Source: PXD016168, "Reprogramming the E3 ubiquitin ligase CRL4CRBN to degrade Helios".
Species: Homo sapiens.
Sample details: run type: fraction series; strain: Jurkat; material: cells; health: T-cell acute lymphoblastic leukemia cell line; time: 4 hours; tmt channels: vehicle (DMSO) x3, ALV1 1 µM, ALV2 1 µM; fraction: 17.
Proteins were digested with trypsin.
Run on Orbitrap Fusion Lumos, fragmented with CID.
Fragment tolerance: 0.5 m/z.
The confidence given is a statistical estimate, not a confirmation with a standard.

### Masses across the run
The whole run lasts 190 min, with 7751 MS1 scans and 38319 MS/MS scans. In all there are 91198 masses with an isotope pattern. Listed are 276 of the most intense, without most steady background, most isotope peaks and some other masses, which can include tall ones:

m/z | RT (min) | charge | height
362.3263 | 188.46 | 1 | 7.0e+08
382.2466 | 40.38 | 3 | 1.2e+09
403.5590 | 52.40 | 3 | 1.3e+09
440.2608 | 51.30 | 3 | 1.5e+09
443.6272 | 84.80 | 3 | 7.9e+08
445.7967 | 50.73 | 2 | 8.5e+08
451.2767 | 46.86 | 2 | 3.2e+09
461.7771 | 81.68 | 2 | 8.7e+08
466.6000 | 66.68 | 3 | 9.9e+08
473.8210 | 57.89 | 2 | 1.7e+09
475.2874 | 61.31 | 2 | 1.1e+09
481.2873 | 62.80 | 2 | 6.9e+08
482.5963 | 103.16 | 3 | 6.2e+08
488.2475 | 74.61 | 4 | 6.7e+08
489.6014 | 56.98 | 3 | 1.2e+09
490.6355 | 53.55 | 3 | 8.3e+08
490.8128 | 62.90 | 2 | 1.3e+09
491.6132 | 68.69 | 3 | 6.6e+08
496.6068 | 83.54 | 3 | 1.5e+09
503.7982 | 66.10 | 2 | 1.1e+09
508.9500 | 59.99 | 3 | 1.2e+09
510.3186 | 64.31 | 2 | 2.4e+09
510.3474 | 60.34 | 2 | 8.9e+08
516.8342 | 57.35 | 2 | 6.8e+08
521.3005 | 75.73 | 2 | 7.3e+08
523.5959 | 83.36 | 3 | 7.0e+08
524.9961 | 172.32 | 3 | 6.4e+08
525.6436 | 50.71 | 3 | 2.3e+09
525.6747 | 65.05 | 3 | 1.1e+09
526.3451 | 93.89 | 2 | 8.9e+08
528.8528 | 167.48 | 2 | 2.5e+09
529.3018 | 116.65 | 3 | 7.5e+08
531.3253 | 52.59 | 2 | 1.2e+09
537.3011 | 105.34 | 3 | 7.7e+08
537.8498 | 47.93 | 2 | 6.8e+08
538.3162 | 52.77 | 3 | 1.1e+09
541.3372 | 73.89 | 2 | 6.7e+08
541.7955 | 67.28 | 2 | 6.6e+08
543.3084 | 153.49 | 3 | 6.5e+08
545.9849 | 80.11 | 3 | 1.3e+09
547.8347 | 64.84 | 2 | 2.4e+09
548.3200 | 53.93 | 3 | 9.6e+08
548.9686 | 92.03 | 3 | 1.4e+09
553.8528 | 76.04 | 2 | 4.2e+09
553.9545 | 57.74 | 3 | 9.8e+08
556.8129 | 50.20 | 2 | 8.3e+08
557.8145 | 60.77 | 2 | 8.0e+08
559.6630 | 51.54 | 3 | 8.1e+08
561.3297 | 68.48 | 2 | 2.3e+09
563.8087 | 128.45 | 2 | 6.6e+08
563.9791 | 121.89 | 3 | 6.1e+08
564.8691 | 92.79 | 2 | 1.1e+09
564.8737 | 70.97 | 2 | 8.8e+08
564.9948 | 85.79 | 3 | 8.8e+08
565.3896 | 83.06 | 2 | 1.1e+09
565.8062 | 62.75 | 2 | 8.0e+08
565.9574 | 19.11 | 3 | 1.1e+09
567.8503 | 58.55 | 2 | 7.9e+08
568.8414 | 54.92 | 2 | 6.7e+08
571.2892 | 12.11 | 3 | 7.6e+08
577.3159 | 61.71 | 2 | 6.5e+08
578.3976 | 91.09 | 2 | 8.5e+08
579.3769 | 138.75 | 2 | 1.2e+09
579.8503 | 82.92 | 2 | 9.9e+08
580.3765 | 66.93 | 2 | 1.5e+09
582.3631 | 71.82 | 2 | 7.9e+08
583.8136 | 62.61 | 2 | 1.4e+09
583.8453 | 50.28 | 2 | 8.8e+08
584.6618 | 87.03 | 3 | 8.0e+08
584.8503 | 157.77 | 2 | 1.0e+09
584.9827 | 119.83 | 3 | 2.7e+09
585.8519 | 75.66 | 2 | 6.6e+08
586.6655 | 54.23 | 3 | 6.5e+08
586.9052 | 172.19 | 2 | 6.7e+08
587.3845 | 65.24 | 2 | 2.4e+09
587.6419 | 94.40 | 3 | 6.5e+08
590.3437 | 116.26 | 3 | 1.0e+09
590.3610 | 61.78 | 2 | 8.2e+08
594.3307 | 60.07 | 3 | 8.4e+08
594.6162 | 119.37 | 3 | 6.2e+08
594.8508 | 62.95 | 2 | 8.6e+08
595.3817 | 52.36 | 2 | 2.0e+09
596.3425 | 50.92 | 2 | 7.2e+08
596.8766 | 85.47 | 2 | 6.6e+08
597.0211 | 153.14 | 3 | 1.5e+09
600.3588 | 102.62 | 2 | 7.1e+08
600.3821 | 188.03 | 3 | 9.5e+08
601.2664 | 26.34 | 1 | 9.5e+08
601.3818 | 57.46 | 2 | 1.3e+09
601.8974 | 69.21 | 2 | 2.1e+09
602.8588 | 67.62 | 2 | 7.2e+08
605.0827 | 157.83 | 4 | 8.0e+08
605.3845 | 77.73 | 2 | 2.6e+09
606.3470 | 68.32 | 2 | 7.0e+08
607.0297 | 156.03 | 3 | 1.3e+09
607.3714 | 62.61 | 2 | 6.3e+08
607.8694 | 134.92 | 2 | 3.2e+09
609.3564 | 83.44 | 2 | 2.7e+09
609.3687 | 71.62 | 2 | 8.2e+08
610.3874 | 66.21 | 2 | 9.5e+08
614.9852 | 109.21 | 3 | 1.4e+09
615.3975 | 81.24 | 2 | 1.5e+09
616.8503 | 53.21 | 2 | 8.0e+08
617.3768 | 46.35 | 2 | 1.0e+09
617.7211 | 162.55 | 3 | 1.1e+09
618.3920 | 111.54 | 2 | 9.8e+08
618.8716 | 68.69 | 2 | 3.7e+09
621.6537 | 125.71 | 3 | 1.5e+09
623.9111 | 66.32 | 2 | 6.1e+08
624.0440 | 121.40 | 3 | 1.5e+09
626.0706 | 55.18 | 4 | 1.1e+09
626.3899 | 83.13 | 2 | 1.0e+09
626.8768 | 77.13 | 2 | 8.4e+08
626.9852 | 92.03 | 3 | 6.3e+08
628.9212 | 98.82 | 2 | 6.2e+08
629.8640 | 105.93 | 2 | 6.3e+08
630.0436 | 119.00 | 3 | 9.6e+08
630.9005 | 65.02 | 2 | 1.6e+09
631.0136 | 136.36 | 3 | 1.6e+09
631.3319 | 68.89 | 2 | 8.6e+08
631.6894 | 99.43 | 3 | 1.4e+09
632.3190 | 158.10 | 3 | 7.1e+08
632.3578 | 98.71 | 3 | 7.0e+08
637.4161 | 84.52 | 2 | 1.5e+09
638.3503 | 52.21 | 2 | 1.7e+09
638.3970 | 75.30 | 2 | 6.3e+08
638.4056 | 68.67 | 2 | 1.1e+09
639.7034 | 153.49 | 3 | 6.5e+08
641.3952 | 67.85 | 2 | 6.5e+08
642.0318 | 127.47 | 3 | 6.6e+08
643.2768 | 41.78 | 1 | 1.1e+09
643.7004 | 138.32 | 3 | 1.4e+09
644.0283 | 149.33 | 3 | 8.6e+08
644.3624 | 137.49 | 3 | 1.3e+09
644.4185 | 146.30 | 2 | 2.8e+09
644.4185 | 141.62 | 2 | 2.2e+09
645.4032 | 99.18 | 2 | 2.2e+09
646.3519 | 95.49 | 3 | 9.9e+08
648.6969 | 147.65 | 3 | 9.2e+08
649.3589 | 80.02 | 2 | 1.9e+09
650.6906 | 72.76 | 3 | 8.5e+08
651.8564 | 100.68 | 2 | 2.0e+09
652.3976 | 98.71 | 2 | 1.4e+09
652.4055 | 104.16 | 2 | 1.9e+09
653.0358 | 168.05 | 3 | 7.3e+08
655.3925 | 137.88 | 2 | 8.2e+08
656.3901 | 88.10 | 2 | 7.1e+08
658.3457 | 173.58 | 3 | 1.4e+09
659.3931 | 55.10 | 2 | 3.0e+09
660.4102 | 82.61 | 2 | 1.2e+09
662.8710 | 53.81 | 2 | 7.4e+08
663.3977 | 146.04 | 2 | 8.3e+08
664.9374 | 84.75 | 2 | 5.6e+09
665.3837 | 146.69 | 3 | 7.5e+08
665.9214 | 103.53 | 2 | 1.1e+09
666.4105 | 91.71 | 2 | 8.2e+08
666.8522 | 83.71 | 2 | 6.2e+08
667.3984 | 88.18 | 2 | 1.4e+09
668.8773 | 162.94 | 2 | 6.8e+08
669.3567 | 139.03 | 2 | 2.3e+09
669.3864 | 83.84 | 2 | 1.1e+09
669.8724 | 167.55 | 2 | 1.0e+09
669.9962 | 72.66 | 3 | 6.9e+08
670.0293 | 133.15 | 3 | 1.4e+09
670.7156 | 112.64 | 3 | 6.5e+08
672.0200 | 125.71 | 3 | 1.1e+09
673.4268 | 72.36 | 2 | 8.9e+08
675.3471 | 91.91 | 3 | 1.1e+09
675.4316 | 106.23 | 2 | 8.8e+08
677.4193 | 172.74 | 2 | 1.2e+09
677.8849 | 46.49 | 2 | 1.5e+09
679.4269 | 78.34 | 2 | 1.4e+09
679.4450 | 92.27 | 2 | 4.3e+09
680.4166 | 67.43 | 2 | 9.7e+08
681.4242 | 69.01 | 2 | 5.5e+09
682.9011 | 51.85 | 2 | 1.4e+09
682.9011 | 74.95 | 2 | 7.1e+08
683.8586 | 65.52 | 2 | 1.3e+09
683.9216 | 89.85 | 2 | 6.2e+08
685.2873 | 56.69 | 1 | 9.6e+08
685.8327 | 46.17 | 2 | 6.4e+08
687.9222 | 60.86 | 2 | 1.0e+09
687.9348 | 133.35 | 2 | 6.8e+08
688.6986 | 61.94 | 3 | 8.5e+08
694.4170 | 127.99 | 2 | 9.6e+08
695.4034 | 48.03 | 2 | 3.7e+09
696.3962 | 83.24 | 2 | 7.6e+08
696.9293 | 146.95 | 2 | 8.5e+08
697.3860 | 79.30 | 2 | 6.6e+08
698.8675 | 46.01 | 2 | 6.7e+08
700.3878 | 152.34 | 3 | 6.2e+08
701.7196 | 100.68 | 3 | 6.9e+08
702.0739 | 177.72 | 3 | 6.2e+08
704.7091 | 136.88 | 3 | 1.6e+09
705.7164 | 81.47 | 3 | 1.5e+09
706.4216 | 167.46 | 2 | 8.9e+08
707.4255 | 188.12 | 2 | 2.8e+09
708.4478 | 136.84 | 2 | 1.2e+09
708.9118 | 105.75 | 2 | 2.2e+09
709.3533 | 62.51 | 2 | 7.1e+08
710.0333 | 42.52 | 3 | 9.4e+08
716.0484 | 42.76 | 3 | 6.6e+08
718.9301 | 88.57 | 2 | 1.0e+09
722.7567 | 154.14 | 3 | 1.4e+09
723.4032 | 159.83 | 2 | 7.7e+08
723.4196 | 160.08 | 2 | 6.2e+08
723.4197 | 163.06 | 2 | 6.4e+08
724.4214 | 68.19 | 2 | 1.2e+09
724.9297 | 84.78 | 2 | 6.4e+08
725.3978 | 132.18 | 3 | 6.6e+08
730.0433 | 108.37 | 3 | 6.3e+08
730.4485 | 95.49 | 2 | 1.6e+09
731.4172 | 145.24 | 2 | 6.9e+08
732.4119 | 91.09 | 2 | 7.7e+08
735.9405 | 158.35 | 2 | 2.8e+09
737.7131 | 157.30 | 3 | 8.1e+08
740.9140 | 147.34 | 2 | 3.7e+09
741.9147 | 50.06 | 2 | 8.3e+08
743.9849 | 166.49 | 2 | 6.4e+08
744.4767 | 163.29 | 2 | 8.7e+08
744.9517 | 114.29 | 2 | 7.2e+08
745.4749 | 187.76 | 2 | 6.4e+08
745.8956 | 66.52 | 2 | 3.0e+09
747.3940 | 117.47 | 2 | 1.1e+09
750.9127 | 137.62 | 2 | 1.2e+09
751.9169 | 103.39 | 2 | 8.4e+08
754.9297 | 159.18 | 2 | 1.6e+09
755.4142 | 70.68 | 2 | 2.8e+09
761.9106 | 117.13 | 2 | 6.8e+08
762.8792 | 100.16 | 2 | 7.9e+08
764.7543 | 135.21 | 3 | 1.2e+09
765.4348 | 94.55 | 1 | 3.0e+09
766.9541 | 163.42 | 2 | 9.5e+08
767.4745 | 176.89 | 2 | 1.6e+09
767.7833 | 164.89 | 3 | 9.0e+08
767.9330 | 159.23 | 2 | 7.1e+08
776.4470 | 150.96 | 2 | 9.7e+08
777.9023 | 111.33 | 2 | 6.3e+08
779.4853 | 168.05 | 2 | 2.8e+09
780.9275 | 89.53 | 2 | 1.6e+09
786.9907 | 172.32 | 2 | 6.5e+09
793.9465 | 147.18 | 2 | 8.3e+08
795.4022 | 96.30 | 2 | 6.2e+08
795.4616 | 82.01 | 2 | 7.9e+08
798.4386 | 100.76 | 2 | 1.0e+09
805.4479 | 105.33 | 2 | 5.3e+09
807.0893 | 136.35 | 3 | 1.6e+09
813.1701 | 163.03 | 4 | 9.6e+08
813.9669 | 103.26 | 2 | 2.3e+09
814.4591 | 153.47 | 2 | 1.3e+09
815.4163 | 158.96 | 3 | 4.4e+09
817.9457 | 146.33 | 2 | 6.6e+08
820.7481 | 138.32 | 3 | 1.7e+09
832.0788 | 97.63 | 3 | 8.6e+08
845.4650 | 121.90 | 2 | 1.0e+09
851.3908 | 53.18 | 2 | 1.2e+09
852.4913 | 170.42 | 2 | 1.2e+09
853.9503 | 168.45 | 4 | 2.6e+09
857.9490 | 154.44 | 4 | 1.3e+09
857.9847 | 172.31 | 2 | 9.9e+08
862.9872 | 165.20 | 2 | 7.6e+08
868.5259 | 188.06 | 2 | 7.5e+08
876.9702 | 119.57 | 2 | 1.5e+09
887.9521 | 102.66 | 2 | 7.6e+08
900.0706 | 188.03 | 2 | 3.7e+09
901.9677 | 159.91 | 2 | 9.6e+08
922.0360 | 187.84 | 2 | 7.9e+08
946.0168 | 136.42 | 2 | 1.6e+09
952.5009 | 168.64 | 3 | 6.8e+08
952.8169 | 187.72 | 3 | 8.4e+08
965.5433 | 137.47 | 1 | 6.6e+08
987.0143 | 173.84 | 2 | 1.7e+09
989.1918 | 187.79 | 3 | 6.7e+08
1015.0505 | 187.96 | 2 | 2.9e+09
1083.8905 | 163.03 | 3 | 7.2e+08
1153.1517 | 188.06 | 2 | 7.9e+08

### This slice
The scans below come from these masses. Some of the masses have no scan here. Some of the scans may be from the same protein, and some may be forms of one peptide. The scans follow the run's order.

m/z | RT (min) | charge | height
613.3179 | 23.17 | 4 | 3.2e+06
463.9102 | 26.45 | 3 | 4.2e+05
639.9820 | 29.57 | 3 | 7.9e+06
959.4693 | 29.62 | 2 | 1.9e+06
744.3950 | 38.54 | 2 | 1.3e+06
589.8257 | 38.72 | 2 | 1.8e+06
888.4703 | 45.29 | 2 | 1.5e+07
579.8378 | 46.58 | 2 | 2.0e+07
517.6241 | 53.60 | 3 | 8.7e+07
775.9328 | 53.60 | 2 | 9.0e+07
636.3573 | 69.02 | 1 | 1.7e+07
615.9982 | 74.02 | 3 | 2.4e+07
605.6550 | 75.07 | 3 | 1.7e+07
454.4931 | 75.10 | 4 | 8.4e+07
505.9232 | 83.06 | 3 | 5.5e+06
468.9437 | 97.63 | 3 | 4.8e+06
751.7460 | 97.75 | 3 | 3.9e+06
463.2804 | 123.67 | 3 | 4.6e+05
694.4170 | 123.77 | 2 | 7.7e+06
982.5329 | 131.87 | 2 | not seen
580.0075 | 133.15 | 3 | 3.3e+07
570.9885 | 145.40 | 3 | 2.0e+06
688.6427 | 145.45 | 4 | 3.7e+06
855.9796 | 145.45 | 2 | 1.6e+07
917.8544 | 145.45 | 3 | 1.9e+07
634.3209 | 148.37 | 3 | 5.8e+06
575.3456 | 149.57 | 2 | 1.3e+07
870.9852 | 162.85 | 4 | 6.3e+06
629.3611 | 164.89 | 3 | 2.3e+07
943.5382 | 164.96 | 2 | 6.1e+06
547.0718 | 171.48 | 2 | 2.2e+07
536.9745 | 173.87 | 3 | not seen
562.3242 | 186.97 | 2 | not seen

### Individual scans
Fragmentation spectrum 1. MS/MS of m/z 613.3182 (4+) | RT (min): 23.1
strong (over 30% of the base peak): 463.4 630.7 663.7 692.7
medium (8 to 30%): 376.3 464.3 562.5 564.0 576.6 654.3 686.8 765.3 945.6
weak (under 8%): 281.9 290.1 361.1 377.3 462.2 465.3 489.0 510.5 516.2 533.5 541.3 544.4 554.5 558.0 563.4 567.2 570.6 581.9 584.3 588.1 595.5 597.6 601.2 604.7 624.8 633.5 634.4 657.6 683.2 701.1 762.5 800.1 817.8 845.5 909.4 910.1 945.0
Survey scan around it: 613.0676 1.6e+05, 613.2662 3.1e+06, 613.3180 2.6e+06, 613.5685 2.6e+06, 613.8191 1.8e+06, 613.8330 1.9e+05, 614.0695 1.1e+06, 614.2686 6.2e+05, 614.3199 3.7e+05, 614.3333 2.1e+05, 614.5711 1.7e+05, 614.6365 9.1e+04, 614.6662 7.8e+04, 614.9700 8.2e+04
Candidate: (+229.16)-SHNASLHPTPEQC(+57.02)EAVSK(+229.16), 0.99
Assignments:
mz,ion
376.3,y1
377.3,y1 13C
463.4,y2
464.3,y2 13C
562.5,y3
563.4,y3 13C
564.0,b13+++
588.1,b9++
630.7,b15+++
633.5,y4
634.4,y4 13C
663.7,b16+++
692.7,b17+++
701.1,b11++
765.3,b12++
945.0,b15++

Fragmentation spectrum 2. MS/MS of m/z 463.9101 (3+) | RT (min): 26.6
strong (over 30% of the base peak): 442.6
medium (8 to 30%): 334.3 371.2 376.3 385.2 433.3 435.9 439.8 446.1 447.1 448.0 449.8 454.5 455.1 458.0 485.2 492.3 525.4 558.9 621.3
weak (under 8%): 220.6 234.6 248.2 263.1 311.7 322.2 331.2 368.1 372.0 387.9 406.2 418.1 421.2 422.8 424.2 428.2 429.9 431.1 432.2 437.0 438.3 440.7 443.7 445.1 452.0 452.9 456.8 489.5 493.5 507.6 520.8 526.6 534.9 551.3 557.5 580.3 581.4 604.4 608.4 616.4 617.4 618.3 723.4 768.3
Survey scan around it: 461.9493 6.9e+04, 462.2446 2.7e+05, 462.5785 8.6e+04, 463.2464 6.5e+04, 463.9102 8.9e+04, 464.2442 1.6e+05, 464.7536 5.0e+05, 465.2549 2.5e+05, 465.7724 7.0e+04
Candidate: (+229.16)-THGPFEAVM(+15.99)R, 0.99
Assignments:
mz,ion
322.2,y2
331.2,b1
421.2,y3
433.3,y7++
449.8,b6++
458.0,p-H2O+++
485.2,b7++
492.3,y4
493.5,y4 13C
525.4,b3
534.9,b8++
608.4,b9++
621.3,y5
768.3,y6

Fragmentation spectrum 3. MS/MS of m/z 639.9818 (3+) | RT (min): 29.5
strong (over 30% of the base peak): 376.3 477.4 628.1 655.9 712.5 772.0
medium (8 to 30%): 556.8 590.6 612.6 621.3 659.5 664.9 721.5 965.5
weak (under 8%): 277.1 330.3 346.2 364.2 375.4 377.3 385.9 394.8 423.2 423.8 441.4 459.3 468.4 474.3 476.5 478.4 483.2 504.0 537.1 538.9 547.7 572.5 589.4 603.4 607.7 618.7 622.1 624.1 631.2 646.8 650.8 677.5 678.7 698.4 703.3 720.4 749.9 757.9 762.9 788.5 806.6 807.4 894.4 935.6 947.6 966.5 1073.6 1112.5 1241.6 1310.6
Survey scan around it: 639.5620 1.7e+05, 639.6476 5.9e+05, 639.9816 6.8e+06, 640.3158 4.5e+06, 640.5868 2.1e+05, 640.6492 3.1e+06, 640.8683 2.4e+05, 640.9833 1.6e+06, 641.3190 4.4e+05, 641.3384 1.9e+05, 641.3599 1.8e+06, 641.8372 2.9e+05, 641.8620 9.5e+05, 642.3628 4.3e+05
Candidate: (+229.16)-QC(+57.02)SDSSAM(+15.99)ESLTK(+229.16), 0.99
Assignments:
mz,ion
330.3,a1
376.3,y1
377.3,y1 13C
459.3,y2-H2O
468.4,y6-H2O++
474.3,b7-H2O++
477.4,y2
478.4,y2 13C
483.2,b7++
504.0,y7-H2O++
556.8,b8++ or y8++
572.5,y3-H2O
590.6,y3
612.6,b9-H2O++
621.3,b9++
655.9,b10-H2O++
659.5,y4-H2O
664.9,b10++
677.5,y4
678.7,y4 13C
703.3,b4-NH3
712.5,b11-H2O++
720.4,b4
721.5,b11++
762.9,b12-H2O++
772.0,b12++
788.5,y5-H2O
806.6,y5
894.4,b6
965.5,b7
966.5,b7 13C
1112.5,b8
1241.6,b9

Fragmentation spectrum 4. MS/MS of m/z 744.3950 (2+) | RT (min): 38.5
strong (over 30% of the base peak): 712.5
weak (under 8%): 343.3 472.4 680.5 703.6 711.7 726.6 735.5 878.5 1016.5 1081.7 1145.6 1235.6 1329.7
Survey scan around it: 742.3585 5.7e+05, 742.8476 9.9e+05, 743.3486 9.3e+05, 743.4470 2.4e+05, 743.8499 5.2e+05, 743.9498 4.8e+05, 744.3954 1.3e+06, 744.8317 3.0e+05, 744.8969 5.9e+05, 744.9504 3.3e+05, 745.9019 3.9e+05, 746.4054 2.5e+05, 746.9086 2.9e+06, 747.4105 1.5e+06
Candidate: (+229.16)-IEYNESM(+15.99)K(+229.16), 0.90
Assignments:
mz,ion
343.3,b1
472.4,b2
735.5,p-H2O++
878.5,b5
1145.6,y7

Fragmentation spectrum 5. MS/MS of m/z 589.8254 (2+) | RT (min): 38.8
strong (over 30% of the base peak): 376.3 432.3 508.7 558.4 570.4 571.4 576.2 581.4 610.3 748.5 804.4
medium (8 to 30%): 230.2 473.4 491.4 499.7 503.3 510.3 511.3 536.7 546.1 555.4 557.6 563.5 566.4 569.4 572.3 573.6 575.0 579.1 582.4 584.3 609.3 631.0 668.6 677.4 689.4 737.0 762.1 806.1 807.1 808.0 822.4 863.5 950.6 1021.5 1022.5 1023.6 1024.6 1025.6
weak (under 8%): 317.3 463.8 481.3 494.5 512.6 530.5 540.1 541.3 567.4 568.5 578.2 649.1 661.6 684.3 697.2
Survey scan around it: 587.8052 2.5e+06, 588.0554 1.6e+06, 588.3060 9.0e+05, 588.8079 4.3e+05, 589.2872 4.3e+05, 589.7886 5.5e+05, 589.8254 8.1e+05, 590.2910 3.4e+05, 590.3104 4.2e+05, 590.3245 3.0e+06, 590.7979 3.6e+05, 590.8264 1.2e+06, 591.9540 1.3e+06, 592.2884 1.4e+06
Candidate: no reliable match

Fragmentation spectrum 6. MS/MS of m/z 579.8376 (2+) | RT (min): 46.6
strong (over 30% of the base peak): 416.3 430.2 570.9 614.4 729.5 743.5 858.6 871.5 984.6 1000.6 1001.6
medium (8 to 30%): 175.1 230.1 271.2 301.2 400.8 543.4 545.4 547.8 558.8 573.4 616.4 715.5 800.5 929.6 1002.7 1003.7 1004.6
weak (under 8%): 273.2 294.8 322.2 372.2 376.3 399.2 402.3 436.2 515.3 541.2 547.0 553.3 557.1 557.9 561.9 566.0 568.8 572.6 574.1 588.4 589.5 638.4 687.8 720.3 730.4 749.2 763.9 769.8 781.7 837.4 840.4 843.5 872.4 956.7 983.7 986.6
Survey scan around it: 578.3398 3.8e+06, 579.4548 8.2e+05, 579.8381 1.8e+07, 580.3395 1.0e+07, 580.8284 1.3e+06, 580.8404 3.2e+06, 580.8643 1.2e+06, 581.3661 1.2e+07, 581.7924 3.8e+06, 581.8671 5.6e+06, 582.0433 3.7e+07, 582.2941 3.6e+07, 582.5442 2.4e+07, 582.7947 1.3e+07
Candidate: (+229.16)-AELAEGALR, 0.99
Assignments:
mz,ion
175.1,y1
271.2,y2-NH3
301.2,b1
399.2,y4-NH3
402.3,a2
416.3,y4
430.2,b2
543.4,b3
545.4,y5
570.9,p-H2O++
614.4,b4
616.4,y6
715.5,a5
729.5,y7
730.4,y7 13C
743.5,b5
800.5,b6
840.4,y8-H2O
843.5,a7
858.6,y8
871.5,b7
872.4,b7 13C
984.6,b8

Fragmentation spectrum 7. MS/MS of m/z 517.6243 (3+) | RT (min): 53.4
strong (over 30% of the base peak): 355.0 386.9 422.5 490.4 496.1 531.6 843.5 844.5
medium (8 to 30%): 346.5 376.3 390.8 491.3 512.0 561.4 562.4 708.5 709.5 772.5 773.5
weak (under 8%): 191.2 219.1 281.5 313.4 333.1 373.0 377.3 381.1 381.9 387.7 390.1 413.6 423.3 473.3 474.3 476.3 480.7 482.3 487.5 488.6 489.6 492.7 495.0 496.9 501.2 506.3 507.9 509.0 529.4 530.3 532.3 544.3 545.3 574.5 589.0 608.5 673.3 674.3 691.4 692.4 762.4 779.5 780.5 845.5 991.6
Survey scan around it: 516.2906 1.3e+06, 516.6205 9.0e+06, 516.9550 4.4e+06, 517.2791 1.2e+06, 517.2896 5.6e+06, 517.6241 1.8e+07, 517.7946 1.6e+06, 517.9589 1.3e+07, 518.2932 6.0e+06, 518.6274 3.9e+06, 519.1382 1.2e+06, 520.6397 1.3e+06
Candidate: (+229.16)-EAENVAFANK(+229.16), 0.99
Assignments:
mz,ion
355.0,y4++
376.3,y1
377.3,y1 13C
386.9,b5++
422.5,b6++
473.3,y2-NH3
474.3,y2-NH3 13C
490.4,y2
491.3,y2 13C
496.1,b7++
512.0,p-H2O+++
531.6,b8++
544.3,y3-NH3
561.4,y3
673.3,b4
691.4,y4-NH3
708.5,y4
772.5,b5
779.5,y5
843.5,b6

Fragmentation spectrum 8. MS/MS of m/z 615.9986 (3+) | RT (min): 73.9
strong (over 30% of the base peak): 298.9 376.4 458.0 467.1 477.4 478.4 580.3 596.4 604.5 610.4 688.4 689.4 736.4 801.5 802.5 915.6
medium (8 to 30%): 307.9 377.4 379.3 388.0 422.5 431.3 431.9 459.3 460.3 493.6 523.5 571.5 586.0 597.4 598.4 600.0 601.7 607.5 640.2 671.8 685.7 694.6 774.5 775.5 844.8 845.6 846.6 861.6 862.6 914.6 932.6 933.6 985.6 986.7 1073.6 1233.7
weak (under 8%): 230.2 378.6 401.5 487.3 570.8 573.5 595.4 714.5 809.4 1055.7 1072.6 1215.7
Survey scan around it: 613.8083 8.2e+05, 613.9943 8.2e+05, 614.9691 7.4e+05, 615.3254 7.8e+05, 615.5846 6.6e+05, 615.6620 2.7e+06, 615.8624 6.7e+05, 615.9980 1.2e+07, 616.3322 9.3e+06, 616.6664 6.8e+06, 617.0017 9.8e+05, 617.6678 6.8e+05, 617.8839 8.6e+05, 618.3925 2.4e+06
Candidate: (+229.16)-DDLDLIASC(+57.02)HTK(+229.16), 0.99
Assignments:
mz,ion
307.9,y3++
376.4,y1
377.4,y1 13C
388.0,y4++
401.5,b5++
431.3,y5++
458.0,b6++
460.3,b2
467.1,y6++
477.4,y2
478.4,y2 13C
493.6,b7++
523.5,y7++
570.8,y8-H2O++
573.5,b3
580.3,y8++
596.4,y3-H2O
610.4,p-H2O+++
688.4,b4
736.4,b11++
774.5,y4
801.5,b5
861.6,y5
914.6,b6
932.6,y6
985.6,b7
1072.6,b8

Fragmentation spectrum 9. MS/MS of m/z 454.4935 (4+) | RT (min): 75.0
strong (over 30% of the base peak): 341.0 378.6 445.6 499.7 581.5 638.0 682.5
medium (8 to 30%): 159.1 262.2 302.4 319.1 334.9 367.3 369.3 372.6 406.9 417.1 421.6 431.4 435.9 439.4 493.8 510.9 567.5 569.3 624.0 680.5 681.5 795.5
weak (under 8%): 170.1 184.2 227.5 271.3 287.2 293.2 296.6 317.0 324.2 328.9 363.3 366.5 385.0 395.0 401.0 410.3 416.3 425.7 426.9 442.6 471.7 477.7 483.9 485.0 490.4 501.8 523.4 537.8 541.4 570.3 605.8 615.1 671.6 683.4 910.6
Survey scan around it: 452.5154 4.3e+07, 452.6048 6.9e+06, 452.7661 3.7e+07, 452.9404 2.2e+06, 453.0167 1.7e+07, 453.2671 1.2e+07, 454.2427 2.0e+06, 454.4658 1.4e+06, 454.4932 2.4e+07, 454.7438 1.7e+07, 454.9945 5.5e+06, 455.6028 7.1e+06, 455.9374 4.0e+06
Candidate: (+229.16)-HSSLGGHDLIIHWGG, 0.99
Assignments:
mz,ion
159.1,imm. W
319.1,y3
341.0,b8+++
367.3,b1
378.6,b9+++
499.7,b12+++
510.9,b8++
523.4,b3-H2O
541.4,b3
567.5,b9++
569.3,y5
570.3,y5 13C
581.5,y11++
624.0,b10++
638.0,y12++
680.5,b11++
682.5,y6
683.4,y6 13C
795.5,y7
910.6,y8

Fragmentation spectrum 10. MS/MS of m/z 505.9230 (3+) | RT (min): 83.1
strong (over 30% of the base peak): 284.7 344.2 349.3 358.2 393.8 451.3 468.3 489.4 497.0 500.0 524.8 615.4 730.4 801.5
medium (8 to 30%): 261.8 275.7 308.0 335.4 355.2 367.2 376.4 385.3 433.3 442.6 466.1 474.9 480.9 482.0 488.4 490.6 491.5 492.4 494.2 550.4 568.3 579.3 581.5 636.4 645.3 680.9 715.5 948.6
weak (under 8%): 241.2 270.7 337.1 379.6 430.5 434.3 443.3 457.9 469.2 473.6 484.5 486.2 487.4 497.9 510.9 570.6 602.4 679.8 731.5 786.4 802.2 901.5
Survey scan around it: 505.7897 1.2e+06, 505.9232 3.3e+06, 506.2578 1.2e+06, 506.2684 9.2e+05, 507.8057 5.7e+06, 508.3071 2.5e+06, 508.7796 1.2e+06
Candidate: (+229.16)-HNSFADFLQAH, 0.99
Assignments:
mz,ion
241.2,b2++
284.7,b3++
337.1,y3-H2O
355.2,y3
358.2,b4++
367.2,b1
393.8,b5++
451.3,b6++
468.3,y4
469.2,y4 13C
474.9,y8++
500.0,p-H2O+++
524.8,b7++
550.4,b3-H2O
568.3,b3
581.5,b8++
615.4,y5
636.4,b9-H2O++
645.3,b9++
680.9,b10++
715.5,b4
730.4,y6
731.5,y6 13C
786.4,b5
801.5,y7
901.5,b6
948.6,y8

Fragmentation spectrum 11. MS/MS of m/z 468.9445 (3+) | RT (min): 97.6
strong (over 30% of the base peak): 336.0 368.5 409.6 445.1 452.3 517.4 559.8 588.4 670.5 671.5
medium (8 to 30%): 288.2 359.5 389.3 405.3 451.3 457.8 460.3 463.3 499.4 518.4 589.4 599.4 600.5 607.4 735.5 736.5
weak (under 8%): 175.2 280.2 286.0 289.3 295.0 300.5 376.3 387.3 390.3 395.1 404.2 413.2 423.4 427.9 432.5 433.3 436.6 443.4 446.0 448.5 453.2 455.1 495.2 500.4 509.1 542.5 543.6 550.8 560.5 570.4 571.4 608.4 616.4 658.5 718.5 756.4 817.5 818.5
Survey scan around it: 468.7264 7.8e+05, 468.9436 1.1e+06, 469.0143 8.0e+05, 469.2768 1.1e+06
Candidate: (+229.16)-VAAAGAFAQTLR, 0.99
Assignments:
mz,ion
175.2,y1
288.2,y2
336.0,b6++
359.5,y6-H2O++
368.5,y6++
389.3,y3
409.6,b7++
443.4,a3
445.1,b8++
463.3,p-H2O+++
499.4,y4-H2O
517.4,y4
542.5,b4
559.8,b10++
570.4,y5-H2O
588.4,y5
599.4,b5
670.5,b6
735.5,y6
817.5,b7

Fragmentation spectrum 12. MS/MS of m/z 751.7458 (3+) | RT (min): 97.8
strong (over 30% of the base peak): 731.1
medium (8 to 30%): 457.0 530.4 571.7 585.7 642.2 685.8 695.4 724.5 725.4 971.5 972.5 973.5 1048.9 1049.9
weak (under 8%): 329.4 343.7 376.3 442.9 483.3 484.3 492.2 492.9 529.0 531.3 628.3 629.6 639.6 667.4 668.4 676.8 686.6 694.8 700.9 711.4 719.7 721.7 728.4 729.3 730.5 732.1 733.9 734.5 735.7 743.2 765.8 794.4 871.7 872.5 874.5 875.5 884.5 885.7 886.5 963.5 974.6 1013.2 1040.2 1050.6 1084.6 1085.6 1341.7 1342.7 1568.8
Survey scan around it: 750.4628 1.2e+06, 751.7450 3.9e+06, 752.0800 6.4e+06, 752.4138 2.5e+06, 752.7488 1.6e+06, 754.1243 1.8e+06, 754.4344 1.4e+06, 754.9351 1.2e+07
Candidate: (+229.16)-VK(+229.16)PEAWLSC(+57.02)GPSPGPGR, 0.99
Assignments:
mz,ion
442.9,y9++
457.0,b4++
483.3,y5
484.3,y5 13C
585.7,b6++
642.2,b7++
667.4,y7
668.4,y7 13C
685.8,b8++
724.5,y8
884.5,y9
971.5,y10
1040.2,b16++
1084.6,y11
1085.6,y11 13C
1341.7,y13
1342.7,y13 13C

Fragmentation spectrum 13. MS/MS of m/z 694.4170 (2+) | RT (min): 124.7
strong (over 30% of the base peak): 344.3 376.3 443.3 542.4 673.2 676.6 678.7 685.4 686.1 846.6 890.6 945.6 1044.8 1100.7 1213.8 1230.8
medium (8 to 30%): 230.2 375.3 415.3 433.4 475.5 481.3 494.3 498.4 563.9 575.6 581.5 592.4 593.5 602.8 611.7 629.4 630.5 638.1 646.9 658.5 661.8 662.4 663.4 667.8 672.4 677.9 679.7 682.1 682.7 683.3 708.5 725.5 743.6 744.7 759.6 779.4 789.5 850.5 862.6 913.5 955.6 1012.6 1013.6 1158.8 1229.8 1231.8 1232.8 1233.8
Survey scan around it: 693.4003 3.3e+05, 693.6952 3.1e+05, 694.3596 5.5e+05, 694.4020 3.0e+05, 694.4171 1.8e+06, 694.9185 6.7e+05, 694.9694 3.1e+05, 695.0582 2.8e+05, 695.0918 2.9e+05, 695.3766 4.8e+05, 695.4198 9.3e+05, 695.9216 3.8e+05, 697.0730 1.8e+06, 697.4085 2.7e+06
Candidate: (+229.16)-NVVSGGFPIIR, 0.99
Assignments:
mz,ion
344.3,b1
415.3,a2
443.3,b2
498.4,y4
542.4,b3
629.4,b4
630.5,b4 13C
658.5,a5
685.4,p-H2O++
725.5,b6-H2O
743.6,b6
744.7,b6 13C
759.6,y7
846.6,y8
862.6,a7
890.6,b7
945.6,y9
1044.8,y10
1100.7,b9
1213.8,b10

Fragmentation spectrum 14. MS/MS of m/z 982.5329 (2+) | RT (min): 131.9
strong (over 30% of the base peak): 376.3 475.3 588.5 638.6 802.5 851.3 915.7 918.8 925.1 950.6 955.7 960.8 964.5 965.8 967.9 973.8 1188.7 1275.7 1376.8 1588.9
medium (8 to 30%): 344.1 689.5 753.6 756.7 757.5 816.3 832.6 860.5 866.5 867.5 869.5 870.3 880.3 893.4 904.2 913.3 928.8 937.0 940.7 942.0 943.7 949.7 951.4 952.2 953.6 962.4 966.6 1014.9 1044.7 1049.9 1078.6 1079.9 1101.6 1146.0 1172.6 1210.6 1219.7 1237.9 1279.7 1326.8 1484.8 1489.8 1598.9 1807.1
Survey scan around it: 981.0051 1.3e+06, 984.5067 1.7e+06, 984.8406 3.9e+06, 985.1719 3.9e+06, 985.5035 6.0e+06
Candidate: (+229.16)-NMLTSSGASFTYVK(+229.16), 0.99
Assignments:
mz,ion
344.1,b1
376.3,y1
475.3,b2
588.5,b3
638.6,y3 or y10++
689.5,b4
869.5,y5-NH3
973.8,p-H2O++
1044.7,y7
1078.6,b9
1101.6,y8
1188.7,y9
1275.7,y10
1326.8,b11
1376.8,y11
1489.8,y12 or b12
1588.9,b13

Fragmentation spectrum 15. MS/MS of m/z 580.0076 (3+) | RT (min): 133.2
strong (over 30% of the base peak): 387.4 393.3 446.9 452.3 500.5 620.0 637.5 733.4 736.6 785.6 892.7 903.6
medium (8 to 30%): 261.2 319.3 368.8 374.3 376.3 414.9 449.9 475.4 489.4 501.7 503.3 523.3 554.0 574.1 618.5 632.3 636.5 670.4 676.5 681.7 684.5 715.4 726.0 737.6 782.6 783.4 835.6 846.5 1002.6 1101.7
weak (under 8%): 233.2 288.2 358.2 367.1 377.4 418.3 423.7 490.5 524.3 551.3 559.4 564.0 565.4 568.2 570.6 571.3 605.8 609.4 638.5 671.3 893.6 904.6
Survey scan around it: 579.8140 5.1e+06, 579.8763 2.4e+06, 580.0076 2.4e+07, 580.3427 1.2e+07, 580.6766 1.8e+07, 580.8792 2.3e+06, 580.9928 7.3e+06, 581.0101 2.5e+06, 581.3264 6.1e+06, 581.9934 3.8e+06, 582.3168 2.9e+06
Candidate: (+229.16)-SADETIGVVHLVLR, 0.99
Assignments:
mz,ion
288.2,y2
319.3,y5++
368.8,y6++
387.4,y3
418.3,y7++
446.9,y8++
452.3,b7++
475.4,a3
500.5,y4
501.7,b8++
503.3,b3
551.3,b9++
554.0,y10++
574.1,p-H2O+++
618.5,y11++
620.0,b10++
632.3,b4
637.5,y5
638.5,y5 13C
715.4,b5-H2O
726.0,b12++
733.4,b5
736.6,y6
737.6,y6 13C
782.6,b13++
835.6,y7
846.5,b6
892.7,y8
893.6,y8 13C
903.6,b7
904.6,b7 13C
1002.6,b8
1101.7,b9

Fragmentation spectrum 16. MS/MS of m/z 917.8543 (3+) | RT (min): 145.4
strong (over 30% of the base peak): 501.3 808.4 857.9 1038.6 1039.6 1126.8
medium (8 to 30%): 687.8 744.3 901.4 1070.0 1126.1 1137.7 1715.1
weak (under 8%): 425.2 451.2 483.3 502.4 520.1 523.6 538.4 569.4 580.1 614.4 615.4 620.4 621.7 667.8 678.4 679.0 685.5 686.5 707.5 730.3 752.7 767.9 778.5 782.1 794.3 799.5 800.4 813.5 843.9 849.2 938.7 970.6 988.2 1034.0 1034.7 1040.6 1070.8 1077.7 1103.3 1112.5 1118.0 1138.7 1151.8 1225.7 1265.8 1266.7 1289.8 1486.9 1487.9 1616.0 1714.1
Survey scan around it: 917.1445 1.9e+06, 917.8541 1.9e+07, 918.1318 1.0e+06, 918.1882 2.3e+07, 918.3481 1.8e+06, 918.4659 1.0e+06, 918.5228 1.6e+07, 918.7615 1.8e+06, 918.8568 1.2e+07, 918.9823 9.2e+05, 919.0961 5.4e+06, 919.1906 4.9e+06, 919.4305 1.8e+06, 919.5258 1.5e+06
Candidate: (+229.16)-PGHVSPLQLTNIQVPQQALPTQR, 0.99
Assignments:
mz,ion
501.3,y4
502.4,y4 13C
520.1,y9++
523.6,b8++
580.1,b9++
614.4,y5
615.4,y5 13C
620.4,b4
685.5,y6
686.5,y6 13C
687.8,b11++
707.5,b5
744.3,b12++
808.4,b13++
857.9,b14++
1038.6,y9
1039.6,y9 13C
1070.0,b18++
1126.1,b19++
1137.7,y10
1138.7,y10 13C
1265.8,y11
1266.7,y11 13C
1486.9,b12
1714.1,b14

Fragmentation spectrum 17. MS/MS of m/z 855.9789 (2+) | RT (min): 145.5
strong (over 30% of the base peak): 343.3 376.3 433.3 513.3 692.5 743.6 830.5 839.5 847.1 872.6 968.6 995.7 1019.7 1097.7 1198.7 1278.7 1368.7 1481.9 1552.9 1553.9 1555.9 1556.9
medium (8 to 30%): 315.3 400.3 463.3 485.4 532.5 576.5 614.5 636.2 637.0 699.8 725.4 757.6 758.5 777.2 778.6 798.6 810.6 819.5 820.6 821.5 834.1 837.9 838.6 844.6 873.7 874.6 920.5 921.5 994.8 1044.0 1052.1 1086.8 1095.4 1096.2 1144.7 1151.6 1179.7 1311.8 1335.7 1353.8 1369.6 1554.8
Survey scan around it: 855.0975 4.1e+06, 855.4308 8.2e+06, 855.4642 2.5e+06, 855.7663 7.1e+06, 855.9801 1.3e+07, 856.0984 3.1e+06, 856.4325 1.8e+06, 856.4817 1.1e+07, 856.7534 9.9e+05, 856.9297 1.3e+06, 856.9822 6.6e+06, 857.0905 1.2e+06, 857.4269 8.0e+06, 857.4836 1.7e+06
Candidate: (+229.16)-IGLTEEFC(+57.02)VGK(+229.16), 0.99
Assignments:
mz,ion
315.3,a1
343.3,b1
376.3,y1
400.3,b2
433.3,y2
485.4,a3
513.3,b3
532.5,y3
614.5,b4
692.5,y4
743.6,b5
839.5,y5
847.1,p-H2O++
872.6,b6
873.7,b6 13C
968.6,y6
1019.7,b7
1097.7,y7
1179.7,b8
1198.7,y8
1278.7,b9
1311.8,y9
1335.7,b10
1368.7,y10
1369.6,y10 13C

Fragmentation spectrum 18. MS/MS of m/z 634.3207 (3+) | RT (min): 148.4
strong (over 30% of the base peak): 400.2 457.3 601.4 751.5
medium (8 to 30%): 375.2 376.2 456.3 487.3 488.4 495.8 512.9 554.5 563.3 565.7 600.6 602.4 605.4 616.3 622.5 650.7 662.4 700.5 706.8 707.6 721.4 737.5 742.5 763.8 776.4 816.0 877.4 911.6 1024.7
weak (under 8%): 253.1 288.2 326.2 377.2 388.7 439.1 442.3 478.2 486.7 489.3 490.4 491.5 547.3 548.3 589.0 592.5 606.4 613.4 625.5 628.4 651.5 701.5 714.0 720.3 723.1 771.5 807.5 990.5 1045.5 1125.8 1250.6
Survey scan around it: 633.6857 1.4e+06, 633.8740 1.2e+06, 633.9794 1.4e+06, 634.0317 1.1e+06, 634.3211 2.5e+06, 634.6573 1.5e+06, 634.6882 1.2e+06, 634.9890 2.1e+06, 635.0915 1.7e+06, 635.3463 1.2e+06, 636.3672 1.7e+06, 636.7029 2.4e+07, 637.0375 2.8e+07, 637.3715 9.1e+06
Candidate: (+229.16)-INPPPYLTC(+57.02)ESFPH, 0.99
Assignments:
mz,ion
253.1,y2
388.7,y6++
400.2,y3
456.3,b6++
457.3,b2
487.3,y4
495.8,y8++
512.9,b7++
554.5,b3 or b8-H2O++
563.3,b8++
616.3,y5
651.5,b4
714.0,y12-H2O++
723.1,y12++
742.5,b11-H2O++
751.5,b11++
776.4,y6
816.0,b12-H2O++
877.4,y7
911.6,b6
990.5,y8
1024.7,b7
1125.8,b8
1250.6,y10

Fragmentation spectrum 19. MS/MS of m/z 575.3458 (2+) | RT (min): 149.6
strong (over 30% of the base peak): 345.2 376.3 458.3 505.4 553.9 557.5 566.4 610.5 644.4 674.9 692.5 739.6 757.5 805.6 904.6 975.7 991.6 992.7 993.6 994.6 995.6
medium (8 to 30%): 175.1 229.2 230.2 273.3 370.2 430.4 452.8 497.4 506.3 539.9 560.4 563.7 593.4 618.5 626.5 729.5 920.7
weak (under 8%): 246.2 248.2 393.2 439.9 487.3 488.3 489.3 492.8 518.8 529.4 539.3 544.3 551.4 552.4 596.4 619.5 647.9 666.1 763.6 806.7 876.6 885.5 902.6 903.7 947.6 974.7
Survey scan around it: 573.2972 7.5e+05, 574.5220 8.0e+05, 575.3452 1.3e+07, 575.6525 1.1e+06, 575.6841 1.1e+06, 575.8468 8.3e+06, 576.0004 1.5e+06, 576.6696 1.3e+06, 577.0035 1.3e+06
Candidate: (+229.16)-DLVSLFAR, 0.99
Assignments:
mz,ion
175.1,y1
229.2,y2-NH3
246.2,y2
345.2,b1
393.2,y3
430.4,a2
458.3,b2
488.3,y4-H2O
489.3,y4-NH3
506.3,y4
529.4,a3
557.5,b3
566.4,p-H2O++
593.4,y5
626.5,b4-H2O
644.4,b4
692.5,y6
729.5,a5
739.6,b5-H2O
757.5,b5
805.6,y7
806.7,y7 13C
904.6,b6
947.6,a7
975.7,b7

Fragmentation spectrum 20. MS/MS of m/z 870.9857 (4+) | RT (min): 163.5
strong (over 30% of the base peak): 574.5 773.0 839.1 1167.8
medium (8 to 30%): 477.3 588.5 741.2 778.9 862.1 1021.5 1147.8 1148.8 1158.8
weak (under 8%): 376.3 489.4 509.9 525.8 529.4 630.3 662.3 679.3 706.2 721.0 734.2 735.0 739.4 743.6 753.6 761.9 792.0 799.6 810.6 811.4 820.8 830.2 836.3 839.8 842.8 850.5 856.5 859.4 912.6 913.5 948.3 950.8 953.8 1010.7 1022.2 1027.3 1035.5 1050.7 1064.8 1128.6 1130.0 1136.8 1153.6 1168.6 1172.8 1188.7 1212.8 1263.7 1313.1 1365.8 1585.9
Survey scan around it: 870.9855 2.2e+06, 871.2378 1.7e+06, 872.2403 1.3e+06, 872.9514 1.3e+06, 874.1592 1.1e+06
Candidate: (+229.16)-NSPGLGSLVSPHGPHMPPAASIPPPPGLGGVK(+229.16), 0.90
Assignments:
mz,ion
376.3,y1
477.3,y8++
574.5,y10++
741.2,b21+++
773.0,b22-H2O+++
778.9,b22+++
856.5,y7
948.3,b17++
953.8,y8
1050.7,y9
1147.8,y10
1148.8,y10 13C
1158.8,b22-H2O++
1167.8,b22++
1263.7,y24++

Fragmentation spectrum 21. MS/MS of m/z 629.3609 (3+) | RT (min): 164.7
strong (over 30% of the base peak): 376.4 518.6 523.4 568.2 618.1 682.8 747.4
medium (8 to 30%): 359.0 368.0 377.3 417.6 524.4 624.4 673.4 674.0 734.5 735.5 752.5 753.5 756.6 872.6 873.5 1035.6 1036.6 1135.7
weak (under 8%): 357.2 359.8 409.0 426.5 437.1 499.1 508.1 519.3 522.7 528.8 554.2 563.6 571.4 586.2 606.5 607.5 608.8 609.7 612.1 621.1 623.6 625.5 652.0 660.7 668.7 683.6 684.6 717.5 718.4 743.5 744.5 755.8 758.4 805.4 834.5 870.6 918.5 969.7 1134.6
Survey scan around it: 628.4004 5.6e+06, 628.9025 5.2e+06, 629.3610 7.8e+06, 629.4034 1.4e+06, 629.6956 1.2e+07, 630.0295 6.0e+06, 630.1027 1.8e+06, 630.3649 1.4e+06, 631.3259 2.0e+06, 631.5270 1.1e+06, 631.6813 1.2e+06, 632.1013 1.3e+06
Candidate: (+229.16)-ALESIEYVQTFK(+229.16), 0.99
Assignments:
mz,ion
376.4,y1
377.3,y1 13C
518.6,b7++
523.4,y2
524.4,y2 13C
568.2,b8++
606.5,y3-H2O
624.4,y3
625.5,y3 13C
673.4,b10-H2O++
682.8,b10++
734.5,y4-H2O
743.5,b5
752.5,y4
872.6,b6
1035.6,b7
1134.6,b8

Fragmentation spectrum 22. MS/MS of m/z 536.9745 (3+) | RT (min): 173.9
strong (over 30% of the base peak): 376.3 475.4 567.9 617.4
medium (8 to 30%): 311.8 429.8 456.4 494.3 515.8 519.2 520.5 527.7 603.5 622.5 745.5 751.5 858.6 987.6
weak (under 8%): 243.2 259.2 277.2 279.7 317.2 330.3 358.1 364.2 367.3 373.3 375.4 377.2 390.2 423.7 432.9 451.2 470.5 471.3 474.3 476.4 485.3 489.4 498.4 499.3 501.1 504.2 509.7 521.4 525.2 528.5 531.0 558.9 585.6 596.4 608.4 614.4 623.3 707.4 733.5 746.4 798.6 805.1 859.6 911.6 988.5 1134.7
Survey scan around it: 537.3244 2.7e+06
Candidate: (+229.16)-SPLSMLEM(+15.99)VK(+229.16), 0.99
Assignments:
mz,ion
311.8,y3++
364.2,b5-H2O++
373.3,b5++
376.3,y1
377.2,y1 13C
429.8,b6++
432.9,y5++
475.4,y2
476.4,y2 13C
494.3,b7++
531.0,p-H2O+++
558.9,b8-H2O++
567.9,b8++
608.4,b9-H2O++
614.4,b4
617.4,b9++
622.5,y3
623.3,y3 13C
733.5,y4-H2O
745.5,b5
746.4,b5 13C
751.5,y4
858.6,b6
859.6,b6 13C
987.6,b7
988.5,b7 13C
1134.7,b8

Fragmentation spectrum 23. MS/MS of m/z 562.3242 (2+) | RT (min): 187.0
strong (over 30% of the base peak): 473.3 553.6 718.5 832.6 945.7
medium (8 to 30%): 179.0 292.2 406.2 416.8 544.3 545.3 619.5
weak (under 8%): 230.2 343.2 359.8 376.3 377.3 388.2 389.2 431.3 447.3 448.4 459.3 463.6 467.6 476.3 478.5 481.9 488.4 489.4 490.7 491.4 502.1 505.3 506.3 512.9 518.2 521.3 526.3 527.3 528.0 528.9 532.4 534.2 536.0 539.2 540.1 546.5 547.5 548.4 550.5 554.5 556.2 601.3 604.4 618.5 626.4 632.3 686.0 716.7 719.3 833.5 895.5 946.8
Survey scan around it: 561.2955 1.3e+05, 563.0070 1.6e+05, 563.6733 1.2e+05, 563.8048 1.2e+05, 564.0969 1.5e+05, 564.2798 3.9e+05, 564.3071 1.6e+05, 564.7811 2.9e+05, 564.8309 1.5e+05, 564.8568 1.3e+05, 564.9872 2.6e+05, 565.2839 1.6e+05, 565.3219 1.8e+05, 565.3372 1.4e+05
Candidate: (+229.16)-LYLVNLC(+57.02), 0.99
Assignments:
mz,ion
179.0,y1
292.2,y2
343.2,b1
389.2,y3-NH3
406.2,y3
478.5,a2
505.3,y4
553.6,p-H2O++
618.5,y5
619.5,b3
718.5,b4
832.6,b5
833.5,b5 13C
945.7,b6
946.8,b6 13C

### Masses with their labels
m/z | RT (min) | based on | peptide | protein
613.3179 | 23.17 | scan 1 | (+229.16)-SHNASLHPTPEQC(+57.02)EAVSK(+229.16) | RNF213
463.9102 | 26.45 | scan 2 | (+229.16)-THGPFEAVM(+15.99)R | RNF213
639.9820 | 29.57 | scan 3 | (+229.16)-QC(+57.02)SDSSAM(+15.99)ESLTK(+229.16) | GCN1
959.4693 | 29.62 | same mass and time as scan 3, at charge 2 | (+229.16)-QC(+57.02)SDSSAM(+15.99)ESLTK(+229.16) | GCN1
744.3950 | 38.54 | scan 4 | (+229.16)-IEYNESM(+15.99)K(+229.16) | SMARCE1
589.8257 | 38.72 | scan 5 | not assigned | -
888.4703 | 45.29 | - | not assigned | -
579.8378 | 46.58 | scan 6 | (+229.16)-AELAEGALR | AP4M1
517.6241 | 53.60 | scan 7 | (+229.16)-EAENVAFANK(+229.16) | RNF213
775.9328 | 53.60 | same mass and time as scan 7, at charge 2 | (+229.16)-EAENVAFANK(+229.16) | RNF213
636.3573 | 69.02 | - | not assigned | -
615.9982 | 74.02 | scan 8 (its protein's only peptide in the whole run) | (+229.16)-DDLDLIASC(+57.02)HTK(+229.16) | ARHGAP19 (rests on one peptide)
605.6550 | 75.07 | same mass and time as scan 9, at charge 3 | (+229.16)-HSSLGGHDLIIHWGG | CD1E
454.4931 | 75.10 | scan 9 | (+229.16)-HSSLGGHDLIIHWGG | CD1E
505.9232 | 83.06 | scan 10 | (+229.16)-HNSFADFLQAH | RNF213
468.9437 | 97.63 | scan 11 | (+229.16)-VAAAGAFAQTLR | RFX1
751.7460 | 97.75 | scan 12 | (+229.16)-VK(+229.16)PEAWLSC(+57.02)GPSPGPGR | CD1E
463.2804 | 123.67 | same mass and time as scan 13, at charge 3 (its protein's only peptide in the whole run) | (+229.16)-NVVSGGFPIIR | FBXO3 (rests on one peptide)
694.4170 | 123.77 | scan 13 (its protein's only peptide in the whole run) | (+229.16)-NVVSGGFPIIR | FBXO3 (rests on one peptide)
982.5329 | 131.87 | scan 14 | (+229.16)-NMLTSSGASFTYVK(+229.16) | RNF213
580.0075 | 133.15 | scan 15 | (+229.16)-SADETIGVVHLVLR | RNF213
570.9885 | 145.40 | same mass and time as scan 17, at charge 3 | (+229.16)-IGLTEEFC(+57.02)VGK(+229.16) | AP4M1
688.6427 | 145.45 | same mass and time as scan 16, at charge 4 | (+229.16)-PGHVSPLQLTNIQVPQQALPTQR | RFX1
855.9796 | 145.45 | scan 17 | (+229.16)-IGLTEEFC(+57.02)VGK(+229.16) | AP4M1
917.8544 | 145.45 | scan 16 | (+229.16)-PGHVSPLQLTNIQVPQQALPTQR | RFX1
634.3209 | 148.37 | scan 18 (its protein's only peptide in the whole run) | (+229.16)-INPPPYLTC(+57.02)ESFPH | HDHD2 (rests on one peptide)
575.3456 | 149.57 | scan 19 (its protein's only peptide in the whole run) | (+229.16)-DLVSLFAR | RBM41 (rests on one peptide)
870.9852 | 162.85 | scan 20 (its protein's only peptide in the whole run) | (+229.16)-NSPGLGSLVSPHGPHMPPAASIPPPPGLGGVK(+229.16) | RNF214 (rests on one peptide)
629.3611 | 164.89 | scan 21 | (+229.16)-ALESIEYVQTFK(+229.16) | PPP4R3B
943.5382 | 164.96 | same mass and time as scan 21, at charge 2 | (+229.16)-ALESIEYVQTFK(+229.16) | PPP4R3B
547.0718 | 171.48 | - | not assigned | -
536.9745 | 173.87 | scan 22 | (+229.16)-SPLSMLEM(+15.99)VK(+229.16) | MMS22L
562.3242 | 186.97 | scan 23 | (+229.16)-LYLVNLC(+57.02) | RNF213

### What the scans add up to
- Scans 1, 2, 7, 10, 14, 15 and 23: 7 peptides of E3 ubiquitin-protein ligase RNF213 (RNF213, Q63HN8). These scans cover residues 674-680, 921-934, 2466-2475, 3293-3303, 3967-3976, 4385-4402 and 4634-4647 of its 5207 residues.
- Scans 6 and 17: 2 peptides of AP-4 complex subunit mu-1 (AP4M1, O00189). These scans cover residues 228-238 and 354-362 of its 453 residues.
- Scans 9 and 12: 2 peptides of T-cell surface glycoprotein CD1e, membrane-associated (CD1E, P15812). These scans cover residues 209-225 and 289-303 of its 388 residues.
- Scans 11 and 16: 2 peptides of MHC class II regulatory factor RFX1 (RFX1, P22670). These scans cover residues 155-177 and 738-749 of its 979 residues.